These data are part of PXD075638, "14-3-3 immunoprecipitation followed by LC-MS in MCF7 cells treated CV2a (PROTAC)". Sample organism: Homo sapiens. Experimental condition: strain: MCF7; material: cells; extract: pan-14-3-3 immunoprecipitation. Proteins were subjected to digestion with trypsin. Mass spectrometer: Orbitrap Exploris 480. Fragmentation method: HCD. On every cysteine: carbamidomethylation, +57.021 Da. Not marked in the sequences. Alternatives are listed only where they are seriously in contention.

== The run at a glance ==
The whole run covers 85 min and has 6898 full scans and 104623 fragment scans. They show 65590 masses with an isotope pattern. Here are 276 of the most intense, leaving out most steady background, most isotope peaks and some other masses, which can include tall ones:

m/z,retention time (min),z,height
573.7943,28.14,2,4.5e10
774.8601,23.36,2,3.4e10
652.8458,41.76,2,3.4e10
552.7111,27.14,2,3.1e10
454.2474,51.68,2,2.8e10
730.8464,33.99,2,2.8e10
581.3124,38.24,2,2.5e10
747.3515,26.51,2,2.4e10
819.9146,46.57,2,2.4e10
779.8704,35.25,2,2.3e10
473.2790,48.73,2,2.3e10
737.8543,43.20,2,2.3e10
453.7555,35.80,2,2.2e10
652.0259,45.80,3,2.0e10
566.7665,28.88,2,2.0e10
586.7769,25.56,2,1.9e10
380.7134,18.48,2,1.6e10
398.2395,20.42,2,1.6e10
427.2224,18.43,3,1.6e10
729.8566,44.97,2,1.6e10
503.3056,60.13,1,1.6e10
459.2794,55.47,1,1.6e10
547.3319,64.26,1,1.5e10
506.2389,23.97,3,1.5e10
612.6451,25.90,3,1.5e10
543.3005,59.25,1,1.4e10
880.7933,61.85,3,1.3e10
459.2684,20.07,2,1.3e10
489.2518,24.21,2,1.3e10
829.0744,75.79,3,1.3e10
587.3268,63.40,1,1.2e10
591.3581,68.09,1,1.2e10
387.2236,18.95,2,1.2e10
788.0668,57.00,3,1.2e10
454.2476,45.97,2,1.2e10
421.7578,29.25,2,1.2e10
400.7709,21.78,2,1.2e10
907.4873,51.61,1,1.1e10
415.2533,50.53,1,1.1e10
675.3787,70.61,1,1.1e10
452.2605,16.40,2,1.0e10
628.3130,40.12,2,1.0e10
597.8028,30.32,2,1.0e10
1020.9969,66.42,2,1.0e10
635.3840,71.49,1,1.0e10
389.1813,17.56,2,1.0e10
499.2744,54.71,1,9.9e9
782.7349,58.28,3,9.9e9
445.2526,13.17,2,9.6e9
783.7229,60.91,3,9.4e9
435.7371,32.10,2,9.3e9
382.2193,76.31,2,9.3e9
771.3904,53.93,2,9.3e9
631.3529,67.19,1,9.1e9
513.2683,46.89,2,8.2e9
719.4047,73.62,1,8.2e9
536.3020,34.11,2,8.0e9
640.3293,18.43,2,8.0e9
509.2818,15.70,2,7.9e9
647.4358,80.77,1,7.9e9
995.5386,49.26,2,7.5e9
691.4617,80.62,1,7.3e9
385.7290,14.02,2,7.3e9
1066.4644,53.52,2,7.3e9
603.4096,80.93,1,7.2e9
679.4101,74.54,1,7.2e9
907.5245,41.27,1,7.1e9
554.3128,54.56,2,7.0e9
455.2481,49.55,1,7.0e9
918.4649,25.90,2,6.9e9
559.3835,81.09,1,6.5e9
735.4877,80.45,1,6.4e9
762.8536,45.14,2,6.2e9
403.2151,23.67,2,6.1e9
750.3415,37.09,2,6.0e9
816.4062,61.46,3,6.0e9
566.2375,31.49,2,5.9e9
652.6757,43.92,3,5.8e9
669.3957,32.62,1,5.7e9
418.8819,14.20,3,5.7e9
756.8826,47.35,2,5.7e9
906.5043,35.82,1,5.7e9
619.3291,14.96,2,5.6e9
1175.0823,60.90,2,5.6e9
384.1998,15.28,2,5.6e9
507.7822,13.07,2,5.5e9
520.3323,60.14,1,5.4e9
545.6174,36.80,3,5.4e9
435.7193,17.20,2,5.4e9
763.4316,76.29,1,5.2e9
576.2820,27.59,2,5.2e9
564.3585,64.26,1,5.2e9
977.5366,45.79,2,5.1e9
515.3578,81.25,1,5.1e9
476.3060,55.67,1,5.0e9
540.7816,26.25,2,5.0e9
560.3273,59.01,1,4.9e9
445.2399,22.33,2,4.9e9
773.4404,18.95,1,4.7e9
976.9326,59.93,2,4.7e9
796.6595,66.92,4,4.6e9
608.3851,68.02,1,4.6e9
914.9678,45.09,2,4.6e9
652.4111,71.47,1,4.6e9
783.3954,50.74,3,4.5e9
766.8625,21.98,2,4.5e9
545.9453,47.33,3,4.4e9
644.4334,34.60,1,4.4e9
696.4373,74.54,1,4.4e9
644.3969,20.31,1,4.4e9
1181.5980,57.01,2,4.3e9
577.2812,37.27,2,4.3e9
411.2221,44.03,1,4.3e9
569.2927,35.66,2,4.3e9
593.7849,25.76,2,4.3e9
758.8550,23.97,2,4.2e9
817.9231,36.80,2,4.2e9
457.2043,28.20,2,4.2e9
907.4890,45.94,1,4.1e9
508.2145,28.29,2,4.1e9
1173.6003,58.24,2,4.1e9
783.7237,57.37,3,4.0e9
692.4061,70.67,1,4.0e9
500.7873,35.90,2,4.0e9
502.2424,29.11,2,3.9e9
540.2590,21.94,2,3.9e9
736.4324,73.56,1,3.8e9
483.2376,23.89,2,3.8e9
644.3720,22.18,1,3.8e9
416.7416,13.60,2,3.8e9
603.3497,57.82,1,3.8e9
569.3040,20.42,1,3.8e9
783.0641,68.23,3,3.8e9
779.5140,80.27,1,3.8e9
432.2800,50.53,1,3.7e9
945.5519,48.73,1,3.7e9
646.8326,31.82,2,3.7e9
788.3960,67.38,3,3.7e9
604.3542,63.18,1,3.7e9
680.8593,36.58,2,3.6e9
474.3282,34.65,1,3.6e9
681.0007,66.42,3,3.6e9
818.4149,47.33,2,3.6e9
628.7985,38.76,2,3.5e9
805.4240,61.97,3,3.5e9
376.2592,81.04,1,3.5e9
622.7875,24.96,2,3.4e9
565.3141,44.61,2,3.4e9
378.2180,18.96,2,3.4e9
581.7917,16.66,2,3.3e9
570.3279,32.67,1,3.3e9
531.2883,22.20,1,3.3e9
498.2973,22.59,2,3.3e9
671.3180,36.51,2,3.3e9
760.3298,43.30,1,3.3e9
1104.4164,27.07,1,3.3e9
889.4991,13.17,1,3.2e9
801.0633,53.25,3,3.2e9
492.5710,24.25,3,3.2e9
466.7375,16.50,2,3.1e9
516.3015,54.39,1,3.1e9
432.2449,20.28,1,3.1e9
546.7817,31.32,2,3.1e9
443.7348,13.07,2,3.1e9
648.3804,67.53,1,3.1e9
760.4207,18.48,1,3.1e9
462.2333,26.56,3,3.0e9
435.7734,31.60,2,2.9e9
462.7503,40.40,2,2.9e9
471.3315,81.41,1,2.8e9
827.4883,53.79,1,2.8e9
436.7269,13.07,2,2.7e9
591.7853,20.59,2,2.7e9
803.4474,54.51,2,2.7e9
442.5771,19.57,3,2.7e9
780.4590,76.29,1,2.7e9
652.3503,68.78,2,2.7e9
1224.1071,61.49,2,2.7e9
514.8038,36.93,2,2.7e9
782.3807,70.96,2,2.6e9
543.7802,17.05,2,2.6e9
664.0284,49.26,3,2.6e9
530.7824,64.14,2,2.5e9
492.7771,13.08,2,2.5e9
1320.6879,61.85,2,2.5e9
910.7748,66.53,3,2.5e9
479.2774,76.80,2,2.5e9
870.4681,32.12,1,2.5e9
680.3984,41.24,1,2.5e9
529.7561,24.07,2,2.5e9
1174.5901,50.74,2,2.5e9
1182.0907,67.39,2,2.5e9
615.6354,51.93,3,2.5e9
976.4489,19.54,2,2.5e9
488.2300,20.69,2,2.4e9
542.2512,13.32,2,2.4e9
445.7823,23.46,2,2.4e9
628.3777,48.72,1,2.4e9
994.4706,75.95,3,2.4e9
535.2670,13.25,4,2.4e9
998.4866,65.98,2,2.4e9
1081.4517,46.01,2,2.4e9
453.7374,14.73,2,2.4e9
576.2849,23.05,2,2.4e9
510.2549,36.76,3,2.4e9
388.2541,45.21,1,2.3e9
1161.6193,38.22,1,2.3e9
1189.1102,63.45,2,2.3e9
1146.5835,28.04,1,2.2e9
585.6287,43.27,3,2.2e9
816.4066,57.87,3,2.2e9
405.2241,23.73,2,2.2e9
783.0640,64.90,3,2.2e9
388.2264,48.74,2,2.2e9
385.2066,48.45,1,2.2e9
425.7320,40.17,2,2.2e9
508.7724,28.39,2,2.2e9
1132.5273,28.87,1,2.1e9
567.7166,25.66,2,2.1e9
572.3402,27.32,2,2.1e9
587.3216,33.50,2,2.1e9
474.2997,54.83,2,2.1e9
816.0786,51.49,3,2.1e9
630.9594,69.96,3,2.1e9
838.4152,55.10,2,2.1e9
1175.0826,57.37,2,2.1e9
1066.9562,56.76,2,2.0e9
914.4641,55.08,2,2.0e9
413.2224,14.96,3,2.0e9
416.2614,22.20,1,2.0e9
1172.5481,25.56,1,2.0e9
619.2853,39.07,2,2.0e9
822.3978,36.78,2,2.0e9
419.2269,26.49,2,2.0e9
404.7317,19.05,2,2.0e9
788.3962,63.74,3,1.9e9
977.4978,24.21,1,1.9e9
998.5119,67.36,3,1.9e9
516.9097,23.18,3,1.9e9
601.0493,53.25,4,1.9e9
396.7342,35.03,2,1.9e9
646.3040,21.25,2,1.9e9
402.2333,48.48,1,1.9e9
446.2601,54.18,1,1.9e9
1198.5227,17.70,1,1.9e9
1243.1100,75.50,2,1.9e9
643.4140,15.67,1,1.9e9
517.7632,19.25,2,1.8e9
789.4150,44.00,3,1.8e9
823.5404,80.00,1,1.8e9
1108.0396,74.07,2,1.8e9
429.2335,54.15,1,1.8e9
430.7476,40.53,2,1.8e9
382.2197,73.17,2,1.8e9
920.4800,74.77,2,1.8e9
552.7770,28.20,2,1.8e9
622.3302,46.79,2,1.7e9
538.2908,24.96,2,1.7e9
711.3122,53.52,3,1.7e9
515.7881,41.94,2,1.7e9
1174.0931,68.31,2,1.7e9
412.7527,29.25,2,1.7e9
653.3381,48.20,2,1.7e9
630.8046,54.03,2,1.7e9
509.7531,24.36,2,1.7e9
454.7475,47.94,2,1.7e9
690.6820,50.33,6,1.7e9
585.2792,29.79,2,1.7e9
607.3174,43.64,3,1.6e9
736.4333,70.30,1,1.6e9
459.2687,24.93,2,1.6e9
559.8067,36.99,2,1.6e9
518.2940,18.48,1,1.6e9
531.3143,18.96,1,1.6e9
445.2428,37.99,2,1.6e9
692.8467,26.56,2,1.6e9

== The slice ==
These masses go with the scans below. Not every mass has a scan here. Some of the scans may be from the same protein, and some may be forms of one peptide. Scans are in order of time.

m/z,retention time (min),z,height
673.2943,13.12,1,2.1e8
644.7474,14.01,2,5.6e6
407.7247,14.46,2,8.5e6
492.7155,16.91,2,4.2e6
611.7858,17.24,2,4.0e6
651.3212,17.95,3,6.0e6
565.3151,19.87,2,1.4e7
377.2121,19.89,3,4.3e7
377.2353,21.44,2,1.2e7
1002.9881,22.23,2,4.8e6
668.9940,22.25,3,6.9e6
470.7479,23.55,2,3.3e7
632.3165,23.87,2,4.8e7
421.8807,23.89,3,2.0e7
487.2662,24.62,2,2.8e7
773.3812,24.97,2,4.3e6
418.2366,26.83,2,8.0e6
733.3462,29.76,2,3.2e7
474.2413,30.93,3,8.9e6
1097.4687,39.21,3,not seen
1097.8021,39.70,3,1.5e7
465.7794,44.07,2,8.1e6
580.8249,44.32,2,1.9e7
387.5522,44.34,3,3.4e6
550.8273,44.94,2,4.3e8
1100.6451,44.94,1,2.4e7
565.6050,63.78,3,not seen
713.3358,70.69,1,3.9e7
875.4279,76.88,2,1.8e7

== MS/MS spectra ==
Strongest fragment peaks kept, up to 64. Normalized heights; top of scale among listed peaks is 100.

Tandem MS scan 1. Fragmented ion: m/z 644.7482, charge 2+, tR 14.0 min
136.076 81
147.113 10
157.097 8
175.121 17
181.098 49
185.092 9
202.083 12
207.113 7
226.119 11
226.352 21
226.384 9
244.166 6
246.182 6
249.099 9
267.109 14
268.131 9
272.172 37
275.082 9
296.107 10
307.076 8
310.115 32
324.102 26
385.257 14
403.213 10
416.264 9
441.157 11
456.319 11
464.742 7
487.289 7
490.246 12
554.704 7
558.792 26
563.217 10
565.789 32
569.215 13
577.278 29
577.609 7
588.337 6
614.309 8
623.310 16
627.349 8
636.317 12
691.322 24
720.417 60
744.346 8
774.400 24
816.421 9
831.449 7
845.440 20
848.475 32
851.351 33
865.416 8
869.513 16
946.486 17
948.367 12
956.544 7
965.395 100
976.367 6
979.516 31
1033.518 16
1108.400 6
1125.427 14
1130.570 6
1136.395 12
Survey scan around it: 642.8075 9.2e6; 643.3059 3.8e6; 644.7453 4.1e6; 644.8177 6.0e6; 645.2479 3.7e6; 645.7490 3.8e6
Identified fragments: immonium Y 136.076, y1 175.121, y2 272.172, a2 296.107, b2 324.102, y3 403.213, y4 490.246, y9-NH3 2+ 554.704, y9 2+ 563.217, y5 577.278, y6 691.322, y7 851.351, y8-NH3 948.367, y8 965.395, y9-NH3 1108.400, y9 1125.427
Plausible peptides: {"YCNCNSSMPR": 0.99}

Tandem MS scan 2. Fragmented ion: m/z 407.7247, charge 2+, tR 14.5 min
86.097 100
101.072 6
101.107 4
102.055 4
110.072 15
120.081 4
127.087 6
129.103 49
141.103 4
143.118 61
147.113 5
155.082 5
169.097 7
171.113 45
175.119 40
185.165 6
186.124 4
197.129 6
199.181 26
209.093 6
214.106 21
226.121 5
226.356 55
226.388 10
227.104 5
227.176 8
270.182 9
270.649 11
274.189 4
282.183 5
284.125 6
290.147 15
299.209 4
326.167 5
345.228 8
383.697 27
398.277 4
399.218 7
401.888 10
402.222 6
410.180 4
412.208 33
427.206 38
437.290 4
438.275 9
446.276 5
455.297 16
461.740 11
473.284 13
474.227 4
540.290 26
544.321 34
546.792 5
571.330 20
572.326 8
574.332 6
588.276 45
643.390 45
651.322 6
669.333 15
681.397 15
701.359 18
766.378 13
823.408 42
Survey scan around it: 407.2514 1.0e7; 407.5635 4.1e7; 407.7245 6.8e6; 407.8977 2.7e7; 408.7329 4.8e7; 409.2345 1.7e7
Identified fragments: immonium L/I 86.097, y1 175.119, a2 199.181, b2 227.176, y2 290.147, y4 474.227, y5 588.276, y6 701.359
Plausible peptides: {"ILNSPDR": 0.80, "LLNSPDR": 0.10}

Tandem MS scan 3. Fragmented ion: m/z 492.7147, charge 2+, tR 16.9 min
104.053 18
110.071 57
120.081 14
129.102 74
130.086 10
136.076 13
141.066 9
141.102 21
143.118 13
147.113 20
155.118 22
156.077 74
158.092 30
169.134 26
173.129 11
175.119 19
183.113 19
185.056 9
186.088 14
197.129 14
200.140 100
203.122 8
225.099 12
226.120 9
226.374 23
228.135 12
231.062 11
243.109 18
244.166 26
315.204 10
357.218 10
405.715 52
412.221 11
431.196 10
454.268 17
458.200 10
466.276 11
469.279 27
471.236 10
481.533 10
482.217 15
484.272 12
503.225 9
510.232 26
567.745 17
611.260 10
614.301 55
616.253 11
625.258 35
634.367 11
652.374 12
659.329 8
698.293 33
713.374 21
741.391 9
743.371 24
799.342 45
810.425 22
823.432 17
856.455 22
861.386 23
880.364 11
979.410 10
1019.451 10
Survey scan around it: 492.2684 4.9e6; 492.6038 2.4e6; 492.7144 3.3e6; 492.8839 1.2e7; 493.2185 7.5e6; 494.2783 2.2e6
Identified fragments: immonium F 120.081, a2 158.092, y1 175.119, b2 186.088, y3 482.217, y4 611.260, y5 698.293, y6 799.342
Plausible peptides: {"NATSEFCR": 0.85}

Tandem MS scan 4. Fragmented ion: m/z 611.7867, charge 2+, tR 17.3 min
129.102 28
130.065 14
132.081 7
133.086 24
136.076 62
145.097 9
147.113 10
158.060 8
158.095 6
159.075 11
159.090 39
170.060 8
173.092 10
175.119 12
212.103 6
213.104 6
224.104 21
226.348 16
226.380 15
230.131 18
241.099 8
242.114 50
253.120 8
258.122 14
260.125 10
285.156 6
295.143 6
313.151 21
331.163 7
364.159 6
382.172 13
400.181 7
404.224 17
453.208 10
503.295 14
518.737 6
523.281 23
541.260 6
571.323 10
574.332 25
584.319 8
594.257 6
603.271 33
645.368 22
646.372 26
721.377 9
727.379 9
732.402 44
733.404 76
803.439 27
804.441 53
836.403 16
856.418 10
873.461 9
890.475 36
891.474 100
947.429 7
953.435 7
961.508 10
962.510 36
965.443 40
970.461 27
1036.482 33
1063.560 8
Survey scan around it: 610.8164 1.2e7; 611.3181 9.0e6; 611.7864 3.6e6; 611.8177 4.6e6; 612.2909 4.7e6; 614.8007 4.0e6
Identified fragments: y1-H2O 129.102, y1 147.113, immonium W 159.090, a2 230.131, b2 258.122, y9 2+ 518.737, p-NH3 2+ 603.271, y6 721.377, y7 836.403, b8 947.429, y8 965.443, y9 1036.482
Plausible peptides: {"WAEDSTEKEK": 0.85}

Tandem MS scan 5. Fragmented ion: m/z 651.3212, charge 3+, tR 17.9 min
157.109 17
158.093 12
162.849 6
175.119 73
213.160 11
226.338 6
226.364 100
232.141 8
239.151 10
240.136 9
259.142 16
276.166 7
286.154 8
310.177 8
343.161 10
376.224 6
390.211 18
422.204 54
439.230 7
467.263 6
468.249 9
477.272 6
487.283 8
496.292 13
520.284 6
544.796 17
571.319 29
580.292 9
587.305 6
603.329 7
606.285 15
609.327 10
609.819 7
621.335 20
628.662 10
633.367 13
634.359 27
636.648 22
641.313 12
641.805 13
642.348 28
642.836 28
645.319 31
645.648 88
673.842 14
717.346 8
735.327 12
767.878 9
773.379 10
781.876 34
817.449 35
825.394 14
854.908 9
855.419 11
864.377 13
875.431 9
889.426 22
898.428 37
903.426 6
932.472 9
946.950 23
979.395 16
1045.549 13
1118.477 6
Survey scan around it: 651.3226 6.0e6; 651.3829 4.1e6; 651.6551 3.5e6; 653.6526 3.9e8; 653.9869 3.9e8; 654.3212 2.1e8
Identified fragments: y1-H2O 157.109, y1-NH3 158.093, y1 175.119, y2-NH3 286.154, y3 390.211, b8 2+ 487.283, b4 520.284, b9 2+ 544.796, b5-H2O 603.329, y5 606.285, b5 621.335, p-H2O 3+ 645.319, p-NH3 3+ 645.648, b11 2+ 673.842, y6 735.327, y13 2+ 773.379, b13 2+ 781.876, b7 817.449, b14 2+ 825.394, y14 2+ 854.908, y7 864.377, b15 2+ 889.426, y15 2+ 898.428, y8 979.395, y9-NH3 1118.477
Plausible peptides: {"RSYLTPVRDEESESQR": 0.99}

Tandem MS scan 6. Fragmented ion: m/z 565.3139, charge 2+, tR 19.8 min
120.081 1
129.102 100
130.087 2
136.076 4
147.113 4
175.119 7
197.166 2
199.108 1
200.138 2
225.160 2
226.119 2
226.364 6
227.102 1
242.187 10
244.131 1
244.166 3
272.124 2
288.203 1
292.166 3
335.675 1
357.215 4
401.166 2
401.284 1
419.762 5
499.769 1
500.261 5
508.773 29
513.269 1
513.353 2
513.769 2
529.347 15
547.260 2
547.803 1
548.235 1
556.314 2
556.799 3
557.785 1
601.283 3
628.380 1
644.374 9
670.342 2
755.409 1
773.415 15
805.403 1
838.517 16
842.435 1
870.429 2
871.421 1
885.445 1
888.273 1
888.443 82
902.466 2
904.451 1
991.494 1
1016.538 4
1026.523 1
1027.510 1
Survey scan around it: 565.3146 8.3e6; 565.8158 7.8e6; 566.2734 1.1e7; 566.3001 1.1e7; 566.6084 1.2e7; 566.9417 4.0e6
Identified fragments: y1 175.119, b2-NH3 225.160, b2 242.187, internal KD 244.131, y2 288.203, b3 357.215, y3 401.284, y9-H2O 2+ 499.769, y9-NH3 2+ 500.261, y9 2+ 508.773, y5 529.347, p-H2O 2+ 556.314, p-NH3 2+ 556.799, b5 601.283, y6 644.374, y7-H2O 755.409, y7 773.415, y8-H2O 870.429, y8-NH3 871.421, y8 888.443, y9 1016.538
Plausible peptides: {"LKDEN(+0.98)GALIR": 0.99}

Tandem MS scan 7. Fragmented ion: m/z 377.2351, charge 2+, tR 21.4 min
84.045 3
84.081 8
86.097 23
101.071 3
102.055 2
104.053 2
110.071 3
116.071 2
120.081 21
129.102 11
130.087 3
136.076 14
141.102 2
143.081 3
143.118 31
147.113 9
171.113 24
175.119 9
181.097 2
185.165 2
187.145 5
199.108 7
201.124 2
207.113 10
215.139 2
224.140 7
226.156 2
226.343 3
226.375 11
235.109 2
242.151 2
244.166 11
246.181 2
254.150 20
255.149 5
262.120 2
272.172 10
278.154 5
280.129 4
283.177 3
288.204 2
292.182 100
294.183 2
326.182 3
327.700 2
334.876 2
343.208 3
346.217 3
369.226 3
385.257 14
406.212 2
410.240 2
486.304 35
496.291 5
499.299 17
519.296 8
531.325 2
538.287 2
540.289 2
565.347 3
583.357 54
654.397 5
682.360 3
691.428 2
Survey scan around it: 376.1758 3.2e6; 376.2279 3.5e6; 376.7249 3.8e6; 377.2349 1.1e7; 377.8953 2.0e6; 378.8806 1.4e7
Identified fragments: immonium L/I 86.097, a2 143.118, b2 171.113, y1 175.119, internal PT-H2O 181.097, internal TI-CO 187.145, internal PT 199.108, internal TI 215.139, y2-NH3 255.149, y2 272.172, y5-H2O 2+ 283.177, y5 2+ 292.182, y6 2+ 327.700, y3 385.257, y4 486.304, y5-H2O 565.347, y5 583.357, y6 654.397
Plausible peptides: {"VAPTIPR": 0.99}

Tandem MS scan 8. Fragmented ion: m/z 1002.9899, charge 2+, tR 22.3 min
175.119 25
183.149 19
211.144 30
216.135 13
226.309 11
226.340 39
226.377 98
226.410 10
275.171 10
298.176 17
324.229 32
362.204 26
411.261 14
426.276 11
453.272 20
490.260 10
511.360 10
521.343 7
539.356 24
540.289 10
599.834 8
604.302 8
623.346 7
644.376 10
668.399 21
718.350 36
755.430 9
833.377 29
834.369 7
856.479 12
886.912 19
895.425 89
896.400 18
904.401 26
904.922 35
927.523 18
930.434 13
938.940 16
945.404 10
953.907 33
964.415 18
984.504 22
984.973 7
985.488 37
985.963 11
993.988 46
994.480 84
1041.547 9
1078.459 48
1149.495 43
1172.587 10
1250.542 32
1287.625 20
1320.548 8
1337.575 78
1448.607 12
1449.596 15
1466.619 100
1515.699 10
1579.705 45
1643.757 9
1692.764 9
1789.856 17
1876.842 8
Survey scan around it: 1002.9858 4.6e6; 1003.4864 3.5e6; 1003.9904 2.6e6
Identified fragments: internal PL-CO 183.149, internal PL 211.144, b2 216.135, y2 275.171, internal SPL 298.176, internal PLI 324.229, y3 362.204, internal SPLI 411.261, b4 426.276, internal PLIE 453.272, y4 490.260, a5 511.360, b5-H2O 521.343, b5 539.356, y5 604.302, b6 668.399, y6 718.350, b7 755.430, y7 833.377, b8 856.479, y16-NH3 2+ 886.912, y16 2+ 895.425, b9 927.523, y17-NH3 2+ 930.434, y17 2+ 938.940, y8 964.415, p-H2O 2+ 993.988, p-NH3 2+ 994.480, b10 1041.547, y9 1078.459, y10 1149.495, b11 1172.587, y11 1250.542, b12 1287.625, y12-NH3 1320.548, y12 1337.575, y13-H2O 1448.607, y13-NH3 1449.596, y13 1466.619, b14 1515.699, y14 1579.705, b15 1643.757, y16 1789.856
Plausible peptides: {"KSPLIESTANMDNNQSQK": 0.99}

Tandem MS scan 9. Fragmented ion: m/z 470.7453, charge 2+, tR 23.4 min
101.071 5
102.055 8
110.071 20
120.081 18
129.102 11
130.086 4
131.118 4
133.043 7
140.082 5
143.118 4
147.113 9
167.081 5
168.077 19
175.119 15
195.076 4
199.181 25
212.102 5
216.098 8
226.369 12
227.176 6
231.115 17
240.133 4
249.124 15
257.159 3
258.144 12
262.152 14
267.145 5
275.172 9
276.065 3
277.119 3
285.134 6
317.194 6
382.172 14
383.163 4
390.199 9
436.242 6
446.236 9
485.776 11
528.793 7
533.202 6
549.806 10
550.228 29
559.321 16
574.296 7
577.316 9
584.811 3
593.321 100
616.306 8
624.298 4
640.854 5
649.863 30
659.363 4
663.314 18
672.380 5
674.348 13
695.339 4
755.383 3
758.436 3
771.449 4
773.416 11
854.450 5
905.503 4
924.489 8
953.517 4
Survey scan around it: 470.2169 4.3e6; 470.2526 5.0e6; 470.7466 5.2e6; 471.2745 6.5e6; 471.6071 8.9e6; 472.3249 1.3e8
Identified fragments: no assignments
Plausible peptides: unassigned

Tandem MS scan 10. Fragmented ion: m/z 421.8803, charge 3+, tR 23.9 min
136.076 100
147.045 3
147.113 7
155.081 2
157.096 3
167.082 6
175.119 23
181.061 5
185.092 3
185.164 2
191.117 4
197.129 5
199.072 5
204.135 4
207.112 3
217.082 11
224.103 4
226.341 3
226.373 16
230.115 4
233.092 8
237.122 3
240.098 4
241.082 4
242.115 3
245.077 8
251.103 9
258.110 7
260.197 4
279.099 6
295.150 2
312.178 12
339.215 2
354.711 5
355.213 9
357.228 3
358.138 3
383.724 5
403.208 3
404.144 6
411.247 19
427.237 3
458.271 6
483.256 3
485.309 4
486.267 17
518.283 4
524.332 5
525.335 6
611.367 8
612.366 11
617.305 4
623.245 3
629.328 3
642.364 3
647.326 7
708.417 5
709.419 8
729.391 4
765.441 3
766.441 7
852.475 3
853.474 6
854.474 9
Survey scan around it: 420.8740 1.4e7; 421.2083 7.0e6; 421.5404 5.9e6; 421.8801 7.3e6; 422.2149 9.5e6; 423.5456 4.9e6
Identified fragments: y1 147.113, y2 260.197, b3-H2O 339.215, b3 357.228, a4 458.271, b4 486.267, y4 518.283, b5 617.305, y5 647.326
Plausible peptides: {"RISEMEEELK": 0.90}

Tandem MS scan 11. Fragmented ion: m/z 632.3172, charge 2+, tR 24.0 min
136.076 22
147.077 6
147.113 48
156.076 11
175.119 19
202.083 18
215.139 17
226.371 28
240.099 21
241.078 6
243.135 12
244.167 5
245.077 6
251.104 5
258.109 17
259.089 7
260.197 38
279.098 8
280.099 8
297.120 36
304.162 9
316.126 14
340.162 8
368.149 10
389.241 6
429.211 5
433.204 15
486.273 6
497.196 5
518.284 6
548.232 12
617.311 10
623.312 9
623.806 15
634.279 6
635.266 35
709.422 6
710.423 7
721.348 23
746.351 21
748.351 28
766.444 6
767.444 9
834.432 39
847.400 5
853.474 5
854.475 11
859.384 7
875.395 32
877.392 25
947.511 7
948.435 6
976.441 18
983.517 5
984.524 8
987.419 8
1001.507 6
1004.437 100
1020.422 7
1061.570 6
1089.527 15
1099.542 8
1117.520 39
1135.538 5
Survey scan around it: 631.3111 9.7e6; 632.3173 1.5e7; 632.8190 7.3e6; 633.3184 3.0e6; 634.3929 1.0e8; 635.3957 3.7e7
The same neutral mass as scan 10, in a different charge state and at about the same time. Shared peaks include that scan's b4, b5, y1, y2 and y4.
Identified fragments: y1 147.113, y2 260.197, y3 389.241, b4 486.273, y4 518.284, b5 617.311, p-H2O 2+ 623.312, p-NH3 2+ 623.806, b6 746.351, a7 847.400, b7 875.395, y8-H2O 976.441, b8-NH3 987.419, b8 1004.437, a9 1089.527, b9 1117.520
Plausible peptides: {"RISEMEEELK": 0.99}

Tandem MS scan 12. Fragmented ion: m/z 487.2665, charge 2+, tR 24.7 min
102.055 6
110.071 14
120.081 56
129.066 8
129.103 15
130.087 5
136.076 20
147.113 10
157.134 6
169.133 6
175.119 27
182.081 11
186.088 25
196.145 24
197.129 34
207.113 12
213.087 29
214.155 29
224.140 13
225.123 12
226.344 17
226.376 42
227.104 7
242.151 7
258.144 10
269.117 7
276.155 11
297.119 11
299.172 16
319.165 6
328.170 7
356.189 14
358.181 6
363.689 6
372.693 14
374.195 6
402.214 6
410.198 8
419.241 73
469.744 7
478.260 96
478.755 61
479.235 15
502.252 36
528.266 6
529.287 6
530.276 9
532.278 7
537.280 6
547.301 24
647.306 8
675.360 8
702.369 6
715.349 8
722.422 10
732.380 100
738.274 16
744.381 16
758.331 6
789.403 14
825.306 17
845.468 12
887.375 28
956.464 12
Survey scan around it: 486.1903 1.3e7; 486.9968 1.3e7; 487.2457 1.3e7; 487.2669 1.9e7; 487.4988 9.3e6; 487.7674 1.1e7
Identified fragments: immonium F 120.081, y1 175.119, internal GQ 186.088, a2 214.155, b2-H2O 224.140, b2-NH3 225.123, b2 242.151, b3 299.172, y6-NH3 2+ 358.181, y3-NH3 402.214, y3 419.241, p-H2O 2+ 478.260, p-NH3 2+ 478.755, y4-H2O 529.287, y4-NH3 530.276, b5-H2O 537.280, y4 547.301, y5 675.360, y6-NH3 715.349, y6 732.380, y7 845.468
Plausible peptides: {"QLGQQPFR": 0.99}
Probably co-isolated: HVHPTTAPDVTSSLPEEK, charge 4, m/z 486.99; its peaks: y1 147.113, y2 276.155, b3 374.195, y4 502.252, y6 702.369, b7 744.381, y7 789.403, b9 956.464

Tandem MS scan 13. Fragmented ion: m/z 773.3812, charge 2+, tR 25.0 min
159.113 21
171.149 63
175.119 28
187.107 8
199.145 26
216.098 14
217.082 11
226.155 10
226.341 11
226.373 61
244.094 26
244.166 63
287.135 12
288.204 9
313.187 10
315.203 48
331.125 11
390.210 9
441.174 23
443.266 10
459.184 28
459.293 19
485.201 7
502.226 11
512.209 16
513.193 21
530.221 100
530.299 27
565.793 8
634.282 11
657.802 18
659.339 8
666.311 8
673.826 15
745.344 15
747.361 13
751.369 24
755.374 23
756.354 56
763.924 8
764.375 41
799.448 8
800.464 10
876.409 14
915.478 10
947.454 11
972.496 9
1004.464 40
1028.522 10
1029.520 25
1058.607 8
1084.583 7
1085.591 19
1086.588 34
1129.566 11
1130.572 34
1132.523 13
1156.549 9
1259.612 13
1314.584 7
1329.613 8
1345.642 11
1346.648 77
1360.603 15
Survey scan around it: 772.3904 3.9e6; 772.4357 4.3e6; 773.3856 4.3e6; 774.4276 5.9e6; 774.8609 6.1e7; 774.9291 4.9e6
Identified fragments: y1 175.119, y3 390.210, y4-NH3 502.226, y11-NH3 2+ 657.802, y11 2+ 666.311, p-H2O 2+ 764.375, b10 1156.549, y11-NH3 1314.584
Plausible peptides: {"LTPVRDEESESQR": 0.25}

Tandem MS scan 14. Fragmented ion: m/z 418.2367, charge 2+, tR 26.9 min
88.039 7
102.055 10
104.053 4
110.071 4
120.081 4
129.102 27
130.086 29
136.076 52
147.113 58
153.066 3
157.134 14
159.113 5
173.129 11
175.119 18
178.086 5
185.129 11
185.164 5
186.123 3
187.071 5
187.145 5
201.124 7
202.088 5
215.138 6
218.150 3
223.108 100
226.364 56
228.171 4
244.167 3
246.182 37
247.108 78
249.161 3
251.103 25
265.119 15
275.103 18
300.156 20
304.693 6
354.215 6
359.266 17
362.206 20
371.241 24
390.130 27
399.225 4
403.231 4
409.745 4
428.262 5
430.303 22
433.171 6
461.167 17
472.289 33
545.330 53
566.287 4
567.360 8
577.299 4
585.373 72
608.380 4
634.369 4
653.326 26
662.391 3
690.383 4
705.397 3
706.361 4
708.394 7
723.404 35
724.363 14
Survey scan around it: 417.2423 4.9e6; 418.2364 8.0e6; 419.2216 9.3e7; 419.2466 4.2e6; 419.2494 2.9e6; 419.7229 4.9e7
Identified fragments: immonium Y 136.076, y1 175.119, a2 223.108, b2 251.103, y3-NH3 354.215, y3 371.241, y4 472.289, y5-H2O 567.360, y5 585.373
Plausible peptides: {"SYLTPVR": 0.99}

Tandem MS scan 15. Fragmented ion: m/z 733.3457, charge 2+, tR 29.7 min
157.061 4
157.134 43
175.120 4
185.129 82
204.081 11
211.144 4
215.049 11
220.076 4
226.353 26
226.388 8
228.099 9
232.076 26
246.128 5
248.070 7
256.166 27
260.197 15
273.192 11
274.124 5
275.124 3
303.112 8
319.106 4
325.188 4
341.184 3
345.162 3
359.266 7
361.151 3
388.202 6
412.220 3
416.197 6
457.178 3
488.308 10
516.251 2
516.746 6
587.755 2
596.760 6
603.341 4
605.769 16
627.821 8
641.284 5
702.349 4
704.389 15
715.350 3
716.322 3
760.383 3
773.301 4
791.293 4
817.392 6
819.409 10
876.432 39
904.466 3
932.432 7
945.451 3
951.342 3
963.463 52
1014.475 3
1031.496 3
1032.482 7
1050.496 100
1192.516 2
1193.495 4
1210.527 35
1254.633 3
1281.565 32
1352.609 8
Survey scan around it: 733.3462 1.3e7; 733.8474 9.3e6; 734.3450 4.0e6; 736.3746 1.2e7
Identified fragments: a2 157.134, b2 185.129, internal AC-CO 204.081, internal CS-CO 220.076, internal AC 232.076, internal CS 248.070, b3 256.166, y2 260.197, internal AAC 303.112, internal ACS 319.106, y3 359.266, a4 388.202, b4 416.197, y4 488.308, y10-H2O 2+ 516.746, y11-H2O 2+ 596.760, y5 603.341, y11 2+ 605.769, y12 2+ 641.284, y6 704.389, y7 819.409, y8 876.432, y9-H2O 945.451, y9 963.463, y10-H2O 1032.482, y10 1050.496, y11-H2O 1192.516, y11-NH3 1193.495, y11 1210.527, y12 1281.565, y13 1352.609
Plausible peptides: {"LAACSSGDTDEVLK": 0.99}

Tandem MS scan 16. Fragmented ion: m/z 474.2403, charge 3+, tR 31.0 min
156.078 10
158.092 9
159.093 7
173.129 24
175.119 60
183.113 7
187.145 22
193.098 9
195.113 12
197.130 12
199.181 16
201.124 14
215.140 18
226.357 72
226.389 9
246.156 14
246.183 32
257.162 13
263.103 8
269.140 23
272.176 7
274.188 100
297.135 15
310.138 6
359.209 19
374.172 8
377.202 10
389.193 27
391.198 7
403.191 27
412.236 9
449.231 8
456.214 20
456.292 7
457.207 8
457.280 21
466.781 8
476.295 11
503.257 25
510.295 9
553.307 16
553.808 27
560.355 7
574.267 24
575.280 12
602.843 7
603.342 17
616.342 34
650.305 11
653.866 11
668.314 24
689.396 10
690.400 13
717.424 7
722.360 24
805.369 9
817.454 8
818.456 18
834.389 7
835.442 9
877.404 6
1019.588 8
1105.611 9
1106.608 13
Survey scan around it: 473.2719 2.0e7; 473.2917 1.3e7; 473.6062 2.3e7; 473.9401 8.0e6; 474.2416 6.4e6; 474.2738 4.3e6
Identified fragments: y1-NH3 158.092, immonium W 159.093, y1 175.119, y3 2+ 195.113, y2-NH3 257.162, y2 274.188, b2-H2O 297.135, y6 2+ 377.202, b7 2+ 403.191, y4 503.257, b10 2+ 574.267, y5 616.342, b6-H2O 650.305, b6 668.314, b7 805.369
Plausible peptides: {"QWLNS(-18.01)GHINDVR": 0.40}

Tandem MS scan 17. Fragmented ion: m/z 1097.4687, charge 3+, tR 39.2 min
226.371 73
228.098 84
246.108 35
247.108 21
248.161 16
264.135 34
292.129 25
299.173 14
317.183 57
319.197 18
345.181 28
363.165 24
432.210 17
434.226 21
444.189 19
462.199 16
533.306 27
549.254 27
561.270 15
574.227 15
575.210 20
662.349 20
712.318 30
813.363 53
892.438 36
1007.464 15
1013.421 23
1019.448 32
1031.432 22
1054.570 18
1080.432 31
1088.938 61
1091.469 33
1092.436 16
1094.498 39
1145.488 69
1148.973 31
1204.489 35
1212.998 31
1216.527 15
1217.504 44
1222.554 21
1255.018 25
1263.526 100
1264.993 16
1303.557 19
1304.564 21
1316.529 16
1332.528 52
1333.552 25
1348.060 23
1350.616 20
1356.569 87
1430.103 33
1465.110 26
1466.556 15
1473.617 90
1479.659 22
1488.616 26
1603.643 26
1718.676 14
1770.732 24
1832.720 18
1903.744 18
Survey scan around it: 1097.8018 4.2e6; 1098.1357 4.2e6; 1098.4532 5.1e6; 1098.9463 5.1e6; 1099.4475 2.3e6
Identified fragments: b3-H2O 228.098, b3 246.108, a4 317.183, b4 345.181, b5 432.210, y5 533.306, b6-H2O 561.270, y6 662.349, y8 892.438, y9 1007.464, y19 2+ 1091.469, y10 1094.498, y20 2+ 1148.973, y21-NH3 2+ 1204.489, y21 2+ 1212.998, y11 1222.554, y22-NH3 2+ 1255.018, y22 2+ 1263.526, y23-NH3 2+ 1348.060, y12 1350.616, y23 2+ 1356.569, y24 2+ 1430.103, y25-NH3 2+ 1465.110, y25 2+ 1473.617, y13 1479.659
Plausible peptides: {"STGVSFWTQDSDENEQEQQSDTEEGSNKK": 0.99}

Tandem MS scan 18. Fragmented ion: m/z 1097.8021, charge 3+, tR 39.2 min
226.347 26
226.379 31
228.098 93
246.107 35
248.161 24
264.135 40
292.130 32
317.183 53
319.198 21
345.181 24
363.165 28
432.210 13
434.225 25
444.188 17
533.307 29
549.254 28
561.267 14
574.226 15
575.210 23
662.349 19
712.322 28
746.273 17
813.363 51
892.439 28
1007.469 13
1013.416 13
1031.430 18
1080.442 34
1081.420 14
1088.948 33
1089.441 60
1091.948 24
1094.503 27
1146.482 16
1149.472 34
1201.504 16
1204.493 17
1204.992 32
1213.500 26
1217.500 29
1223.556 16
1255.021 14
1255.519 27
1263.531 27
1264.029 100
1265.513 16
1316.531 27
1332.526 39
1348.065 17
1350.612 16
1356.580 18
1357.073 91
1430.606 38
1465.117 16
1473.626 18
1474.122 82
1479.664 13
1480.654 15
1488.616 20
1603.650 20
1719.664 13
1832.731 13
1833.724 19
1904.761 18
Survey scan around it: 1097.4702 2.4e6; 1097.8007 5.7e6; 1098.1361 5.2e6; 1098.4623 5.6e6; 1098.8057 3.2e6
Against scan 17, the neutral mass is about 1.00 Da heavier. The peaks in common include that scan's b5, y5, y6, y8, y9, y10, y12 and y13. Moved by the same mass, divided by the ion's charge: that scan's y19 2+ to 1091.948, y20 2+ to 1149.472, y21 2+ to 1213.500, y22 2+ to 1264.029, y23 2+ to 1357.073.
Identified fragments: b3-H2O 228.098, b3 246.107, a4 317.183, b4 345.181, b5 432.210, y5 533.307, b6-H2O 561.267, y6 662.349, y8 892.439, y9 1007.469, y19 2+ 1091.948, y10 1094.503, y20 2+ 1149.472, y21-H2O 2+ 1204.493, y21-NH3 2+ 1204.992, y21 2+ 1213.500, y22-H2O 2+ 1255.021, y22-NH3 2+ 1255.519, y22 2+ 1264.029, y23-H2O 2+ 1348.065, y12 1350.612, y23 2+ 1357.073, y24 2+ 1430.606, y25-H2O 2+ 1465.117, y25 2+ 1474.122, y13 1479.664
Plausible peptides: {"STGVSFWTQDSDEN(+0.98)EQEQQSDTEEGSNKK": 0.70, "STGVSFWTQDSDENEQ(+0.98)EQQSDTEEGSNKK": 0.10, "STGVSFWTQDSDENEQEQQ(+0.98)SDTEEGSNKK": 0.05}

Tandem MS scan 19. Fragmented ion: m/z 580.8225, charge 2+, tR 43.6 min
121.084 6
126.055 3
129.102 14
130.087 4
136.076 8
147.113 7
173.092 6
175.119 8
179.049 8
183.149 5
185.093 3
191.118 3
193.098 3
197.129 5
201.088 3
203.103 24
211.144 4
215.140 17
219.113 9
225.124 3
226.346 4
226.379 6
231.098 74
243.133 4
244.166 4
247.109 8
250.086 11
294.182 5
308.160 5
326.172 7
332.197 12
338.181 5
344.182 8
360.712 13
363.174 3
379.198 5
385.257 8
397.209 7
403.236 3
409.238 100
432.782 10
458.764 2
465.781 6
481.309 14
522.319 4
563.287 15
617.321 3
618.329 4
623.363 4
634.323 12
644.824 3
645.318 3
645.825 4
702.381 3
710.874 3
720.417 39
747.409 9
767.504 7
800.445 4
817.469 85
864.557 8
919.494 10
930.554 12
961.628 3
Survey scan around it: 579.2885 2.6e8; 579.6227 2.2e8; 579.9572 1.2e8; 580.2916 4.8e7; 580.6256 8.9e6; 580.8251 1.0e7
Identified fragments: y1 175.119, internal LP-CO 183.149, a2 203.103, internal LP 211.144, internal EL-CO 215.140, internal EL-H2O 225.124, b2 231.098, internal EL 243.133, b3-H2O 326.172, b3 344.182, y6 2+ 360.712, y3 385.257, y7 2+ 409.238, y8 2+ 465.781, y4 522.319, y5 623.363, y6 720.417, y7-NH3 800.445, y7 817.469, y8 930.554
Plausible peptides: {"TELPPTHPIR": 0.99}

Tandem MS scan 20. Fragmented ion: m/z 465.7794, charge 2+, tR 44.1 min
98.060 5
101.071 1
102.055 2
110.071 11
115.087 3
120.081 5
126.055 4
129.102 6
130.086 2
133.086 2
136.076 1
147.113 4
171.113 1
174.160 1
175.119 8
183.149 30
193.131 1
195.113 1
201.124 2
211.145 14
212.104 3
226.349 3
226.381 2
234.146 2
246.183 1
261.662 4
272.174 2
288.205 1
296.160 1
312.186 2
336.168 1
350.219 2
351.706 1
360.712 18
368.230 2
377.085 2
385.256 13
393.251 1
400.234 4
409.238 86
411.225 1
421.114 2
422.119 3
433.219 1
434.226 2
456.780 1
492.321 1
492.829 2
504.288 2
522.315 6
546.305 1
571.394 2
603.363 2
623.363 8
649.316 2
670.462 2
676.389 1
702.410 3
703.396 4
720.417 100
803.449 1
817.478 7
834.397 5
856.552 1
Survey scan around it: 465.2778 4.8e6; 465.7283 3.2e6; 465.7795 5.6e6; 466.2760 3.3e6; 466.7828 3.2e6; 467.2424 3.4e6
Relative to scan 19, this peptide measures about 230.09 Da lighter. The peaks in common include scan 19's y1, y3, y4, y5, y6 and y6 2+.
Identified fragments: immonium H 110.071, y1 175.119, a2 183.149, b2-H2O 193.131, internal PP 195.113, b2 211.145, y4 2+ 261.662, y2 288.205, internal PPT 296.160, y5 2+ 312.186, internal PTH 336.168, y6-H2O 2+ 351.706, y6 2+ 360.712, y3-NH3 368.230, y3 385.256, y7-H2O 2+ 400.234, internal PPTH 433.219, p-H2O 2+ 456.780, y4 522.315, b5 546.305, y5 623.363, y6-H2O 702.410, y6-NH3 703.396, y6 720.417
Plausible peptides: {"LPPTHPIR": 0.99}

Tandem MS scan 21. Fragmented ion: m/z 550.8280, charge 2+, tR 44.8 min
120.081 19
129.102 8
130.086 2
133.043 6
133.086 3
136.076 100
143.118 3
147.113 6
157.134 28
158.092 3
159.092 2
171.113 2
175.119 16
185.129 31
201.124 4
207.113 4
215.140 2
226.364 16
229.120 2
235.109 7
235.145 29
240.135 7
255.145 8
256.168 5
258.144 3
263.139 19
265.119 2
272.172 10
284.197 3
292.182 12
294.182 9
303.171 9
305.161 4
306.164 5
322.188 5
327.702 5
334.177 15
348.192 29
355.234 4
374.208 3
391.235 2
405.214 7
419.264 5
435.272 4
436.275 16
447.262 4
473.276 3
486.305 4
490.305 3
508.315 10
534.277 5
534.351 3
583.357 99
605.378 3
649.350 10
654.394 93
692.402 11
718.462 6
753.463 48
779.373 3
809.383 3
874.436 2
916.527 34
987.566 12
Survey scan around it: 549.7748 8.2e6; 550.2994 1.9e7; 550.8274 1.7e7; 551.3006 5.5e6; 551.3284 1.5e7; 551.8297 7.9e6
Against scan 7, this peptide measures about 347.19 Da heavier. Shared peaks include scan 7's y1, y2, y4, y5, y5 2+, y6 and y6 2+.
Identified fragments: immonium Y 136.076, internal VA-CO 143.118, a2 157.134, y1-NH3 158.092, internal VA 171.113, y1 175.119, b2 185.129, internal AY-CO 207.113, internal TI 215.140, internal AY 235.109, internal YV-CO 235.145, y2-NH3 255.145, internal YV 263.139, y2 272.172, y5 2+ 292.182, y6 2+ 327.702, internal AYV 334.177, b3 348.192, internal AYVA 405.214, a4 419.264, b4 447.262, y4 486.305, y5 583.357, y6 654.394, y7 753.463, y8 916.527, y9 987.566
Plausible peptides: {"LAYVAPTIPR": 0.99}

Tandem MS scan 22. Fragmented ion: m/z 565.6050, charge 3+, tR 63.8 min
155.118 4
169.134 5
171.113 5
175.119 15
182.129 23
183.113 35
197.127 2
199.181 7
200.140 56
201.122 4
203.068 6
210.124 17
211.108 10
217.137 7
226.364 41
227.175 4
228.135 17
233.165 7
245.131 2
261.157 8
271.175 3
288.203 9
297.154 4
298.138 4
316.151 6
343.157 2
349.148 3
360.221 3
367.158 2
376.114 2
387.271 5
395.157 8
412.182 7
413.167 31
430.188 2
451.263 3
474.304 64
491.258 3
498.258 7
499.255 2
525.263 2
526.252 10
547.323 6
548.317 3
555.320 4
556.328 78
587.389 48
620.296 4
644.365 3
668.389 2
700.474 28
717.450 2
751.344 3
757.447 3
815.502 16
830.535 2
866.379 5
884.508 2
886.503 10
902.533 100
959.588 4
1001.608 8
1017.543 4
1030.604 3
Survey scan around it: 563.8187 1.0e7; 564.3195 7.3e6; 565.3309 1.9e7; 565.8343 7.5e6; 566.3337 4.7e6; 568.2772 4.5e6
Identified fragments: a2 199.181, b2 227.175, y2 261.157, y3 360.221, y4 491.258, b5 555.320, b5 iso1 556.328, y5 620.296, b6 668.389, y6 751.344, y7 866.379
Plausible peptides: {"ILVDNLCDMEMVNK as its M+1 isotope": 0.85}

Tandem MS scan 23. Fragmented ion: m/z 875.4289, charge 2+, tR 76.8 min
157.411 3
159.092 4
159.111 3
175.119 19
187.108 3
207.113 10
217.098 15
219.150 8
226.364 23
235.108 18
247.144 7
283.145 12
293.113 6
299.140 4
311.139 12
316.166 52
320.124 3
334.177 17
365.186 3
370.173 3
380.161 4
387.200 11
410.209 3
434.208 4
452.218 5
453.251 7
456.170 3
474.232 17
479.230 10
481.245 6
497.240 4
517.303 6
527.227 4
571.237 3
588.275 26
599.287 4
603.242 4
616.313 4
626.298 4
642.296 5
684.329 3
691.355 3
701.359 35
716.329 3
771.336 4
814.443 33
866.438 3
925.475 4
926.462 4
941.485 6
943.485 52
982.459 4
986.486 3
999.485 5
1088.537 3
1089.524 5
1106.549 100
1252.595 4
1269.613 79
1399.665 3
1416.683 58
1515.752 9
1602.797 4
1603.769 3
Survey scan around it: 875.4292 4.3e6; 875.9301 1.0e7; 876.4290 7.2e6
Identified fragments: y1 175.119, internal SV 187.108, a2 207.113, b2-H2O 217.098, internal VF-CO 219.150, b2 235.108, internal VF 247.144, internal FY-CO 283.145, internal YE 293.113, internal FY 311.139, b3-H2O 316.166, b3 334.177, y3-NH3 370.173, y3 387.200, internal VFY 410.209, a4 453.251, y4 474.232, b4 481.245, internal SVFY 497.240, y5 588.275, internal FYYE 603.242, b5-H2O 626.298, y6-NH3 684.329, y6 701.359, y7 814.443, y8-H2O 925.475, y8-NH3 926.462, y8 943.485, y9-H2O 1088.537, y9-NH3 1089.524, y9 1106.549, y10-NH3 1252.595, y10 1269.613, y11-NH3 1399.665, y11 1416.683, y12 1515.752, y13 1602.797
Plausible peptides: {"FSVFYYEILNSPDR": 0.99}

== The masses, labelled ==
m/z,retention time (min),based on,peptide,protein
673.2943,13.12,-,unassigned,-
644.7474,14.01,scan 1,YCNCNSSMPR,PACS1
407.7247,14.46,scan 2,ILNSPDR (I or L uncertain),YWHAE (or a close relative)
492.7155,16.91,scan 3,NATSEFCR,SART1
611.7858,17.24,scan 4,WAEDSTEKEK,PPP1R12A
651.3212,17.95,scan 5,RSYLTPVRDEESESQR,PPP1R12A
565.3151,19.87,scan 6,LKDEN(+0.98)GALIR,PPP1R12A (or a close relative)
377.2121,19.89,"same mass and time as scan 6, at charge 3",LKDEN(+0.98)GALIR,PPP1R12A (or a close relative)
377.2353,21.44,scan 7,VAPTIPR,PPP1R12A (or a close relative)
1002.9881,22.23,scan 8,KSPLIESTANMDNNQSQK,PPP1R12A
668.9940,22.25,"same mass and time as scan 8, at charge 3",KSPLIESTANMDNNQSQK,PPP1R12A
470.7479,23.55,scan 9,unassigned,-
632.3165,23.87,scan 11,RISEMEEELK,PPP1R12A
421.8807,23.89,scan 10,RISEMEEELK,PPP1R12A
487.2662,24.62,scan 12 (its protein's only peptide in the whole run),QLGQQPFR,SIK3 (rests on one peptide)
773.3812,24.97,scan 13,LTPVRDEESESQR (only a guess),"PPP1R12A, if the peptide is right"
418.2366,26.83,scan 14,SYLTPVR,PPP1R12A (or a close relative)
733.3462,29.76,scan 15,LAACSSGDTDEVLK,PPP1R12A
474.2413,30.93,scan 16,QWLNS(-18.01)GHINDVR (only a guess),"PPP1R12A, if the peptide is right"
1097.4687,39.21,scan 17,STGVSFWTQDSDENEQEQQSDTEEGSNKK,PPP1R12A
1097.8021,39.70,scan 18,STGVSFWTQDSDEN(+0.98)EQEQQSDTEEGSNKK (site uncertain),PPP1R12A
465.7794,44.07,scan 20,LPPTHPIR,YWHAE
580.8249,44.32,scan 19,TELPPTHPIR,YWHAE
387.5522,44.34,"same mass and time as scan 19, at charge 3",TELPPTHPIR,YWHAE
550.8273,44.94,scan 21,LAYVAPTIPR,PPP1R12A
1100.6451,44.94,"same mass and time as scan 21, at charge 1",LAYVAPTIPR,PPP1R12A
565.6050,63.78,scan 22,ILVDNLCDMEMVNK as its M+1 isotope,PPP1R12A
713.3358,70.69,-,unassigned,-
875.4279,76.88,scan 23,FSVFYYEILNSPDR,YWHAE

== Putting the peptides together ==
- Scans 2, 19, 20 and 23: 4 peptides of 14-3-3 protein epsilon (YWHAE, P62258). These scans cover residues 161-170 and 177-190 of its 255 residues. 1 of the peptides could also come from a close relative.
- Scans 4, 5, 6, 7, 8, 10, 11, 14, 15, 17, 18, 21 and 22: 11 peptides of Protein phosphatase 1 regulatory subunit 12A (PPP1R12A, O14974). These scans cover residues 45-58, 250-263, 298-315, 494-503, 614-623, 667-682, 852-880, 993-1002 and 1014-1023 of its 1030 residues. 3 of the peptides could also come from a close relative. Scans 13 and 16 may belong here too.